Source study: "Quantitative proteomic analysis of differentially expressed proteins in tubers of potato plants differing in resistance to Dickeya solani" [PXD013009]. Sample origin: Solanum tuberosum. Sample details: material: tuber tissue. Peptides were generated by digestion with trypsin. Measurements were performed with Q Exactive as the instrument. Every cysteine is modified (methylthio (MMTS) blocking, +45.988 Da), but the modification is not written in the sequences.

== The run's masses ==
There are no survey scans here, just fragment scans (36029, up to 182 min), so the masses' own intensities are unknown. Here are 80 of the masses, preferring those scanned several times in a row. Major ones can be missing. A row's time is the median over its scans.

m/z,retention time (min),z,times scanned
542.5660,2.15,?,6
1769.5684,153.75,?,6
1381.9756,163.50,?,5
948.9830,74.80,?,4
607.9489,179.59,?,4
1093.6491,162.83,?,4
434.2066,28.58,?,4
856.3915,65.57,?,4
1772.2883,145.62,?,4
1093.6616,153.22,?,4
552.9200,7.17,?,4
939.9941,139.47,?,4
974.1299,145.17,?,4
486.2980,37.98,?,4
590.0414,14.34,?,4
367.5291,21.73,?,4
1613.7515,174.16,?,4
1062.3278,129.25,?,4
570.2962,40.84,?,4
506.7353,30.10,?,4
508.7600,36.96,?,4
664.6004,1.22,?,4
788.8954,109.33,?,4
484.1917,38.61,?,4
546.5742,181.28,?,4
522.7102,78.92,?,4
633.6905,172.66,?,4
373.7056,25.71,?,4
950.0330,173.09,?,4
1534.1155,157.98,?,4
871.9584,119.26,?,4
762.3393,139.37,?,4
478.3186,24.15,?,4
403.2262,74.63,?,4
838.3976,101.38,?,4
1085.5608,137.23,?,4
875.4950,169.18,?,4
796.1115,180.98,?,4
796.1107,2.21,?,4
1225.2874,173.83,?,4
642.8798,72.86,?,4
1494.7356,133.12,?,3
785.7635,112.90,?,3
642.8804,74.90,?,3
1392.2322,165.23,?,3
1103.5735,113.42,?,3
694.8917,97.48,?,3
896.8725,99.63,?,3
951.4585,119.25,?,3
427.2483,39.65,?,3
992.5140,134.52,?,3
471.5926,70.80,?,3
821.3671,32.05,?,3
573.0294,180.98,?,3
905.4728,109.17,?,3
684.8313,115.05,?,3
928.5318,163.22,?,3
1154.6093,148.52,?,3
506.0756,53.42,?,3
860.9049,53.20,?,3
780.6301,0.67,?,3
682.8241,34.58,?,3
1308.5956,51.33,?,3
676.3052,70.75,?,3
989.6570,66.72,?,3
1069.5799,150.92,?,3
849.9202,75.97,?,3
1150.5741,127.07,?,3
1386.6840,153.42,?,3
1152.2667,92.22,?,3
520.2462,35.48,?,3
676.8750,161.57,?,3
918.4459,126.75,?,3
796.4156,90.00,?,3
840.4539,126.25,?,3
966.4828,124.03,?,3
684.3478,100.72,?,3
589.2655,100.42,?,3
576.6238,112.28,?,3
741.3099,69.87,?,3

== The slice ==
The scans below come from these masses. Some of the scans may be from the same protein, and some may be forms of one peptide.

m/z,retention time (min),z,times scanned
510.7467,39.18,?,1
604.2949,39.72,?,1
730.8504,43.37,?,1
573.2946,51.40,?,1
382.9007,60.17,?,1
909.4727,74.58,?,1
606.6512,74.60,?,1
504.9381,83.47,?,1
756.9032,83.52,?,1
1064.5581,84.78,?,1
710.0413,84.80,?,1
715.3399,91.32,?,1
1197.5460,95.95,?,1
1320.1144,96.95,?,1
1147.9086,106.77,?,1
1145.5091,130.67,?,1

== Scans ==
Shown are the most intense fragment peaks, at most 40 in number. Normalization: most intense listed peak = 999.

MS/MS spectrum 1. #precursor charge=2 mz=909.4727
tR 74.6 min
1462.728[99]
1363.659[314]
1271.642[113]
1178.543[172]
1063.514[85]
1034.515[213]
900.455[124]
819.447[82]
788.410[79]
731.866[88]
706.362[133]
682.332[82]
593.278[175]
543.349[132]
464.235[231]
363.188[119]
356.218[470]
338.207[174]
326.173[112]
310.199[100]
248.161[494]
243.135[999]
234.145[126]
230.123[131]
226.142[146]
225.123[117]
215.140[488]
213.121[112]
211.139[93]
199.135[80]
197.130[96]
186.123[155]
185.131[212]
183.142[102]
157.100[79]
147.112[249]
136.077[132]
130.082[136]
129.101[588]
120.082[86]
Fragment ions: y1+ +K at 147.11; y2+ +T at 248.16; y3+ +D at 363.19; y4+ +T at 464.24; y5+ +E at 593.28; y6+ +L at 706.36; y7+ +L at 819.45; y9+ +DE at 1063.51; y10+ +D at 1178.54; y12+ +GK at 1363.66; y12++ at 682.33; y13+ +V at 1462.73; y13++ at 731.87; y14++ +L at 788.41; b2+ +EL at 243.14; b3+ +L at 356.22; y1-H2O+ at 129.10; b2-H2O+ at 225.12; b3-H2O+ at 338.21; a2+ at 215.14; GK internal at 186.12
Best match: ELLVGKDDELLETDTK 99%

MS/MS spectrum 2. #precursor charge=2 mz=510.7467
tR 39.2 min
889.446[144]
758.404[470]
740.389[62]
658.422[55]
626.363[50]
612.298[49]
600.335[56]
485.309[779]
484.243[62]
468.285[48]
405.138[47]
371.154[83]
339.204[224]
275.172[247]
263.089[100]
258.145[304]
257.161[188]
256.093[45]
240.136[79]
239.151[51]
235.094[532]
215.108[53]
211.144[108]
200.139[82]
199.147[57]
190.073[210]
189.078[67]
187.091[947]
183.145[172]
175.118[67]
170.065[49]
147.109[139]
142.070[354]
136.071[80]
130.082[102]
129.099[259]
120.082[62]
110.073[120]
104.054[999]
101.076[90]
Fragment ions: y2+ +QK at 275.17; y4+ +PI at 485.31; y5+ +D at 600.34; y7+ +GT at 758.40; y8+ +M at 889.45; b2+ +MM at 263.09; y2-H2O+ at 257.16; y2-NH3+ at 258.15; y4-NH3+ at 468.29; y7-H2O+ at 740.39; a2+ at 235.09; PI internal at 211.14; PIQ internal at 339.20; GTDP internal at 371.15; Imm-M at 104.05
Best match: MMGTDPIQK 99%

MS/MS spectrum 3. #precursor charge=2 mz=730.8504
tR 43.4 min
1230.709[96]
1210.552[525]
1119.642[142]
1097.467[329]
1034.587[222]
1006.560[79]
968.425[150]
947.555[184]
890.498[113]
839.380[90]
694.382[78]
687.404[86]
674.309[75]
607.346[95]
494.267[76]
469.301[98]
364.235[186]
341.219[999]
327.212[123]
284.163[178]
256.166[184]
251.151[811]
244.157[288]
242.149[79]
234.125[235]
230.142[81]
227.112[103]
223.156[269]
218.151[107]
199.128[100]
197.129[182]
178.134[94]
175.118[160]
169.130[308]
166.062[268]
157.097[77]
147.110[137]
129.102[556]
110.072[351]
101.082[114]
Fragment ions: y1+ +R at 175.12; y6+ at 839.38; y7+ +E at 968.43; y8+ +E at 1097.47; y9+ +L at 1210.55; y10++ +H at 674.31; b2+ +LH at 251.15; b3+ +L at 364.24; a2+ at 223.16; Imm-H at 110.07
Best match: LHLEEQQNMYR 99%
Likely interfering peptide: KTPVSPEPAVIPPK (2+), giving y3+ at 341.22; y9+ at 947.56; b10+ at 1006.56; y10+ at 1034.59; b11+ at 1119.64; y12+ at 1230.71

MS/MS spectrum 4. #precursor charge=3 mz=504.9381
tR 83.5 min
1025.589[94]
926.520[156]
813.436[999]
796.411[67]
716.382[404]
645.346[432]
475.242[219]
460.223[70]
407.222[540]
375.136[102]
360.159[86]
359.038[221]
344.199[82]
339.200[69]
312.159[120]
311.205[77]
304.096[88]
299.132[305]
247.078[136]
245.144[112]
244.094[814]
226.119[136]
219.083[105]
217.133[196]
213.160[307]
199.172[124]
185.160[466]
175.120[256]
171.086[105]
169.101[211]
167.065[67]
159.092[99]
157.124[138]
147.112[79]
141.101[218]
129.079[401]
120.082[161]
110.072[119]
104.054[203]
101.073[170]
Fragment ions: y1+ +R at 175.12; y3+ +YH at 475.24; y5+ +GI at 645.35; y6+ +A at 716.38; y7+ +P at 813.44; y7++ at 407.22; y8+ +L at 926.52; y9+ +V at 1025.59; b3+ +AGD at 244.09; b4+ +M at 375.14; y7-NH3+ at 796.41; IV internal at 213.16; PAG internal at 226.12; GDM internal at 304.10; MIV internal at 344.20; DMI internal at 360.16; Imm-M at 104.05; Imm-H at 110.07
Best match: AGDMIVLPAGIYHR 99%

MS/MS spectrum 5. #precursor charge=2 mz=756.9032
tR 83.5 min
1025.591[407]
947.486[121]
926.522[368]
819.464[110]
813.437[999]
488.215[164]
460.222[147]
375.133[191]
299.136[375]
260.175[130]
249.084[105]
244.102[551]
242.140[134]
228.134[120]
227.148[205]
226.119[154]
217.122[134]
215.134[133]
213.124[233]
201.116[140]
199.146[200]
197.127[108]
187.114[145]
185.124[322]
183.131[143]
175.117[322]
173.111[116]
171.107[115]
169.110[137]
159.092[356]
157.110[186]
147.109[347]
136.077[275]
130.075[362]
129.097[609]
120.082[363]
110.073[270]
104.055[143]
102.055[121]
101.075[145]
Same neutral mass as scan 4, in a different charge state and at about the same time. Shared peaks include scan 4's b4+, y1+, y7+, y8+ and y9+.
Fragment ions: y1+ +R at 175.12; y7+ at 813.44; y8+ +L at 926.52; y9+ +V at 1025.59; b4+ at 375.13; b5+ +I at 488.22; y1-H2O+ at 157.11; a5+ at 460.22; PAG internal at 226.12; Imm-M at 104.06; Imm-H at 110.07; Imm-Y at 136.08
Best match: AGDMIVLPAGIYHR 90%

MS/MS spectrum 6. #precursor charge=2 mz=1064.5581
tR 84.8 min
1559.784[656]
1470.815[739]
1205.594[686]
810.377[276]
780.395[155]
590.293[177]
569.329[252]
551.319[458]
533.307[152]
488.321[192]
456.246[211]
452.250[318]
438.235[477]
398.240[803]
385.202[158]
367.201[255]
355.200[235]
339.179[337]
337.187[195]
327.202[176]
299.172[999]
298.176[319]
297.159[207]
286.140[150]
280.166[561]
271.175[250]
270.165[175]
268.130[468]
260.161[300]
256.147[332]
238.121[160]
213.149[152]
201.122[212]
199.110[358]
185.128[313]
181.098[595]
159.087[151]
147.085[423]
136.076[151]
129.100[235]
Fragment ions: y4+ at 590.29; y6+ +GY at 810.38; y10+ at 1205.59; y14+ at 1559.78; y14++ at 780.40; b2+ +IA at 185.13; b6+ at 569.33; b5-H2O+ at 452.25; b6-H2O+ at 551.32; SPT-H2O internal at 268.13; PTV-H2O internal at 280.17; SPT internal at 286.14; PTV internal at 298.18; AQV internal at 299.17; TVPG internal at 355.20; Imm-Y at 136.08
Best match: IASPTVPGTVPAQVGYWQEK 90%

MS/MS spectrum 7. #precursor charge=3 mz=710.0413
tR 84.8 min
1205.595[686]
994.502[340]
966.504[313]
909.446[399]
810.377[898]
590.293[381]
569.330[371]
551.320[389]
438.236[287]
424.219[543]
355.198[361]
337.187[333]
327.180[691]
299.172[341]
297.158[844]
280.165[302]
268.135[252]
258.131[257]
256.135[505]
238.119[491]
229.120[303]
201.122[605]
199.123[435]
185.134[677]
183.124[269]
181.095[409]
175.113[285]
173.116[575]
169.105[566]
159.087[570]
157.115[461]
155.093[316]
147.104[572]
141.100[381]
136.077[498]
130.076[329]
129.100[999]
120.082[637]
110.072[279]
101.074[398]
The same neutral mass as scan 6, in a different charge state and at about the same time. The peaks in common include that scan's b6+, y4+, y6+ and y10+.
Fragment ions: y4+ at 590.29; y6+ +GY at 810.38; y7+ +V at 909.45; y10+ +PAQ at 1205.60; b6+ at 569.33; y1-H2O+ at 129.10; b6-H2O+ at 551.32; Imm-Y at 136.08
Best match: IASPTVPGTVPAQVGYWQEK 90%

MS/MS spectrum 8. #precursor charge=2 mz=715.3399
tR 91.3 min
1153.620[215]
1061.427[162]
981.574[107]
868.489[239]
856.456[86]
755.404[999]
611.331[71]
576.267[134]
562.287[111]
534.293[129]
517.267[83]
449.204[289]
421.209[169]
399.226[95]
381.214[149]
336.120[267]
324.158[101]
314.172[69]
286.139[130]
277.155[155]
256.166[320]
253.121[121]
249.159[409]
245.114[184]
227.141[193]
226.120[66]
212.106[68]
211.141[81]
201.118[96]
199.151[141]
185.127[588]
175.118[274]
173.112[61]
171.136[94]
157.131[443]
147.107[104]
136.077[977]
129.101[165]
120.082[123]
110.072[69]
Fragment ions: y3+ +SFK at 381.21; y9+ at 1061.43; b2+ +LA at 185.13; b3+ +A at 256.17; y1-H2O+ at 129.10; y2-NH3+ at 277.16; a2+ at 157.13; Imm-F at 120.08
Best match: LAAICDTDTVSFK 90%

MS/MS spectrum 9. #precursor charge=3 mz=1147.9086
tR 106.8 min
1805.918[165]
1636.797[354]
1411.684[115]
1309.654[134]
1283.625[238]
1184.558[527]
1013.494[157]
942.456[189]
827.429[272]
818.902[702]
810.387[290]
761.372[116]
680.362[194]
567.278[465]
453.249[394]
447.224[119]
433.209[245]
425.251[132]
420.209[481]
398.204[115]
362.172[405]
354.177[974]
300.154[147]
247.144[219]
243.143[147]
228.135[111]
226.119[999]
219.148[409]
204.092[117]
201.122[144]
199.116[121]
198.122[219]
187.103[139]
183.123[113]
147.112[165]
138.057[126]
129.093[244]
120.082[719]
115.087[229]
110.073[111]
Fragment ions: y1+ +K at 147.11; y4+ +GSE at 420.21; y5+ +F at 567.28; y6+ +L at 680.36; y7+ +F at 827.43; y8+ +D at 942.46; y9+ +A at 1013.49; y11+ +GN at 1184.56; y12+ +V at 1283.63; y13+ +Q at 1411.68; y15+ +PQ at 1636.80; y15++ at 818.90; b2+ +FV at 247.14; b3+ +D at 362.17; b4+ +A at 433.21; b13+ at 1309.65; b19+ at 1805.92; y14-H2O++ at 761.37; y15-NH3++ at 810.39; a2+ at 219.15; PQ-CO internal at 198.12; PQ internal at 226.12; LN internal at 228.14; DAL internal at 300.15; PQQ internal at 354.18; PTAGA internal at 398.20; ADFL internal at 447.22; VPQQ internal at 453.25; Imm-H at 110.07; Imm-F at 120.08
Best match: FVDALNSGPIHASPTAGAVPQQVGNADFLFGSEK 90%

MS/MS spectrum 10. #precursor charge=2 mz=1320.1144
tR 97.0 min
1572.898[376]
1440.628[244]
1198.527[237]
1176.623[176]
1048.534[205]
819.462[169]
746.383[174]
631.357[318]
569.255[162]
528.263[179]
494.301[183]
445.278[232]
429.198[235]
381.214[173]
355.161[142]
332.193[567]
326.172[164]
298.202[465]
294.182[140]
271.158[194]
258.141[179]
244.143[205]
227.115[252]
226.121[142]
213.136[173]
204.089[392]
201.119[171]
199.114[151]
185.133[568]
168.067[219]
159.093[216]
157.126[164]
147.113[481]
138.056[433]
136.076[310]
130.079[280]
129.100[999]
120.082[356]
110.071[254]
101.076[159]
Fragment ions: y1+ +K at 147.11; y3+ +GQ at 332.19; y4+ +I at 445.28; y5+ +W at 631.36; y6+ +D at 746.38; b10+ at 1198.53; b13+ +GAN at 1440.63; PEQ internal at 355.16; PEQVD internal at 569.26; Imm-F at 120.08; Imm-Y at 136.08; Imm-W at 159.09
Best match: GGRPEFYFEDGANPEQVDWIGQK 90%

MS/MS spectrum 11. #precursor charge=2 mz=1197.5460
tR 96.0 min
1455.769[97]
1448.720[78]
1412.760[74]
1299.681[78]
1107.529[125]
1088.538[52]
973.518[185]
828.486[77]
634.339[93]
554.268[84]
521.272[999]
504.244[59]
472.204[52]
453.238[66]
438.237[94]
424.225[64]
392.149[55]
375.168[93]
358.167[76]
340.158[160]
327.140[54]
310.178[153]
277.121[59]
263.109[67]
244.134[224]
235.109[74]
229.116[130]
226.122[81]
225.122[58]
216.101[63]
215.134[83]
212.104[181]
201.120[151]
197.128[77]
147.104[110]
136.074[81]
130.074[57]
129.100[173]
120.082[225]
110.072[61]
Fragment ions: y2+ +YK at 310.18; y3+ +N at 424.23; y4+ +P at 521.27; y8+ at 973.52; y9+ +D at 1088.54; b3+ +EID at 358.17; y4-NH3+ at 504.24; b2-H2O+ at 225.12; b3-H2O+ at 340.16; PN internal at 212.10; NT internal at 216.10; FE internal at 277.12; PNY internal at 375.17; DFE internal at 392.15; Imm-F at 120.08; Imm-Y at 136.07
Best match: EIDFENTAAWEDPNQIPNYK 90%

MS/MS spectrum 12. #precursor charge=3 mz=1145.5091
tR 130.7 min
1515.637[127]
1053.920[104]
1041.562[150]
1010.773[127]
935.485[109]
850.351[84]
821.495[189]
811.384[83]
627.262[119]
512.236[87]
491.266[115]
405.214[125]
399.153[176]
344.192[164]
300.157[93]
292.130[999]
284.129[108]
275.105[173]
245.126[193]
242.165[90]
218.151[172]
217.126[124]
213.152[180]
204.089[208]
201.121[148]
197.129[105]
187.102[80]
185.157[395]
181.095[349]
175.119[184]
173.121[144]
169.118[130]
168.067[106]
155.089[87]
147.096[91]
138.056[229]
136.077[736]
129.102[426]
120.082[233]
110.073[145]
Fragment ions: y1+ +R at 175.12; y6+ at 850.35; y17++ at 1053.92; y26++ at 1515.64; y26+++ at 1010.77; b2+ +YQ at 292.13; b3+ +L at 405.21; b2-NH3+ at 275.11; LDA internal at 300.16; PGED internal at 399.15; PGEDL internal at 512.24; PGEDLD internal at 627.26; Imm-H at 110.07; Imm-Y at 136.08
Best match: YQLPGEDLDALISVTNDDDLEHMMHEYDR 60%; or something else 40%

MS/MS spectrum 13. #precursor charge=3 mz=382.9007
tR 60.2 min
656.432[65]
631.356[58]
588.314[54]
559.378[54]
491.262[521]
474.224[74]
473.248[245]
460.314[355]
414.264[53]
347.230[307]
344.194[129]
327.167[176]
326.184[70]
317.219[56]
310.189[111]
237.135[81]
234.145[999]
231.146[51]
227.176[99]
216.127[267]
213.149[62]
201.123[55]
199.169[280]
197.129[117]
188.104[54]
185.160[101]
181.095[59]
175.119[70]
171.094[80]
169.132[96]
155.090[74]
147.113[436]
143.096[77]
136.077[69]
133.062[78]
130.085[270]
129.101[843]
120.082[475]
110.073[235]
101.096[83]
Fragment ions: y1+ +K at 147.11; y2+ +S at 234.15; y3+ +I at 347.23; y4+ +L at 460.31; y5+ +V at 559.38; y6+ +P at 656.43; b3+ +NTK at 344.19; b4+ +F at 491.26; b5+ +P at 588.31; y1-H2O+ at 129.10; y1-NH3+ at 130.09; b3-H2O+ at 326.18; b3-NH3+ at 327.17; b4-H2O+ at 473.25; a2+ at 188.10; PV-CO internal at 169.13; PV internal at 197.13; IS internal at 201.12; LI internal at 227.18; Imm-F at 120.08
Best match: NTKFPVLISK 99%

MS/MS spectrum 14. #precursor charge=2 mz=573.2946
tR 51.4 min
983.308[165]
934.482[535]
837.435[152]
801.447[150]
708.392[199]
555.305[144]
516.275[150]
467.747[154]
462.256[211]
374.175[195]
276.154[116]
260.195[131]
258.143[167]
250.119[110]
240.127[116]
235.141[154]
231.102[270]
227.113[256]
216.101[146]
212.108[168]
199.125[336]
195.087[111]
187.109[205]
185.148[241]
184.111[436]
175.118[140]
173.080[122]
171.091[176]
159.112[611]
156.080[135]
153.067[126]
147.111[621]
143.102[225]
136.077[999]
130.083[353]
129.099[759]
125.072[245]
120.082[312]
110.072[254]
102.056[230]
Fragment ions: y1+ +K at 147.11; y2+ +E at 276.15; y4+ +SV at 462.26; y6+ +FV at 708.39; y7+ +E at 837.44; y8+ +P at 934.48; y8++ at 467.75; y9++ +P at 516.28; y2-H2O+ at 258.14; a2+ at 184.11; Imm-E at 102.06; Imm-F at 120.08
Best match: NPPEFVSVEK 99%

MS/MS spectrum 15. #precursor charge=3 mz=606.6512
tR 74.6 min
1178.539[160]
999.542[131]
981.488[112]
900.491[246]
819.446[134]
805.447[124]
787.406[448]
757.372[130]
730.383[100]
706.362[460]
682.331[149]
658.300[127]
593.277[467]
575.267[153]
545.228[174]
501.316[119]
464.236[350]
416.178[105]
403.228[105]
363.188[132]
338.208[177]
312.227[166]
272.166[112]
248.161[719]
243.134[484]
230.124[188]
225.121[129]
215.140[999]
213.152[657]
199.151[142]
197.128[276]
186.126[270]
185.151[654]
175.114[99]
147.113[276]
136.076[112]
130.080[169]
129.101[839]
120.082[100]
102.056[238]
Same neutral mass as scan 1, at another charge and at about the same time. Recurring here: that scan's y2+, y3+, y4+, y5+, y6+, y7+, y10+ and y12++.
Fragment ions: y1+ +K at 147.11; y2+ +T at 248.16; y3+ +D at 363.19; y4+ +T at 464.24; y5+ +E at 593.28; y6+ +L at 706.36; y7+ +L at 819.45; y10+ +DDE at 1178.54; y12++ +GK at 682.33; b2+ +EL at 243.13; y1-H2O+ at 129.10; y5-H2O+ at 575.27; b2-H2O+ at 225.12; b3-H2O+ at 338.21; b9-H2O+ at 981.49; a1+ at 102.06; a2+ at 215.14; GK internal at 186.13; GKDD internal at 416.18
Best match: ELLVGKDDELLETDTK 99%

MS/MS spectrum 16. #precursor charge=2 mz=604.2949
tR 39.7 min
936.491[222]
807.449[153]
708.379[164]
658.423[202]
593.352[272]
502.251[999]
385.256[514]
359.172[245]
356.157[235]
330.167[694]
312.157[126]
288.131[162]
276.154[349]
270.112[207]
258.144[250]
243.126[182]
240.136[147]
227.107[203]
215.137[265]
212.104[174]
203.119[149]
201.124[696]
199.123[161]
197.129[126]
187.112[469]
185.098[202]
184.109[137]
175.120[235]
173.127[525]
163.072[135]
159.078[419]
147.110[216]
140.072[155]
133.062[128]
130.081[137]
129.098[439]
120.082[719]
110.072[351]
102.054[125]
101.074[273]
Fragment ions: y2+ +EK at 276.15; y4+ +PE at 502.25; y2-H2O+ at 258.14; b2-H2O+ at 212.10; b3-H2O+ at 359.17; ETV-H2O internal at 312.16; ETV internal at 330.17; Imm-E at 102.05; Imm-F at 120.08
Best match: QTFETVPEEK 60%; or something else 40%

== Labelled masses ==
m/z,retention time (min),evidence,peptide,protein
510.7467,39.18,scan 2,MMGTDPIQK,PB1 domain-containing protein (A0ABQ7WTY1)
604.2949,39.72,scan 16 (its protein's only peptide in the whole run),QTFETVPEEK (uncertain),"GRAM domain-containing protein (A0ABQ7UCT7), if the peptide is right (rests on one peptide)"
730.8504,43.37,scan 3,LHLEEQQNMYR,PB1 domain-containing protein (A0ABQ7WTY1)
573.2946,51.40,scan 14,NPPEFVSVEK,Acireductone dioxygenase (A0ABQ7TVZ0)
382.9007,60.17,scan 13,NTKFPVLISK,PB1 domain-containing protein (A0ABQ7WTY1)
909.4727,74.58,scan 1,ELLVGKDDELLETDTK,NAD-dependent epimerase/dehydratase (M1AH70)
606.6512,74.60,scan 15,ELLVGKDDELLETDTK,NAD-dependent epimerase/dehydratase (M1AH70)
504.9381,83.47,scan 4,AGDMIVLPAGIYHR,Acireductone dioxygenase (A0ABQ7TVZ0)
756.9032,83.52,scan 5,AGDMIVLPAGIYHR,Acireductone dioxygenase (A0ABQ7TVZ0)
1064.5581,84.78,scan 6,IASPTVPGTVPAQVGYWQEK,PB1 domain-containing protein (A0ABQ7WTY1)
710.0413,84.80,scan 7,IASPTVPGTVPAQVGYWQEK,PB1 domain-containing protein (A0ABQ7WTY1)
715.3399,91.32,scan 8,LAAICDTDTVSFK,PB1 domain-containing protein (A0ABQ7WTY1)
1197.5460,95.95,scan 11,EIDFENTAAWEDPNQIPNYK,PB1 domain-containing protein (A0ABQ7WTY1)
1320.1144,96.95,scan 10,GGRPEFYFEDGANPEQVDWIGQK,NAD-dependent epimerase/dehydratase (M1AH70)
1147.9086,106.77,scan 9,FVDALNSGPIHASPTAGAVPQQVGNADFLFGSEK,PB1 domain-containing protein (A0ABQ7WTY1)
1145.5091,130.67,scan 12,YQLPGEDLDALISVTNDDDLEHMMHEYDR (uncertain),"PB1 domain-containing protein (A0ABQ7WTY1), if the peptide is right"

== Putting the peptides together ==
- Scans 1, 10 and 15: 2 peptides of NAD-dependent epimerase/dehydratase (LOC102600094, M1AH70). These scans cover residues 137-159 and 231-246 of its 298 residues.
- Scans 2, 3, 6, 7, 8, 9, 11 and 13: 7 peptides of PB1 domain-containing protein (KY290_003020, A0ABQ7WTY1). These scans cover residues 21-40, 75-97, 172-205, 237-245, 253-263 and 288-307 of its 491 residues. Scan 12 may belong here too.
- Scans 4, 5 and 14: 2 peptides of Acireductone dioxygenase (KY290_037584, A0ABQ7TVZ0). These scans cover residues 22-31 and 122-135 of its 187 residues.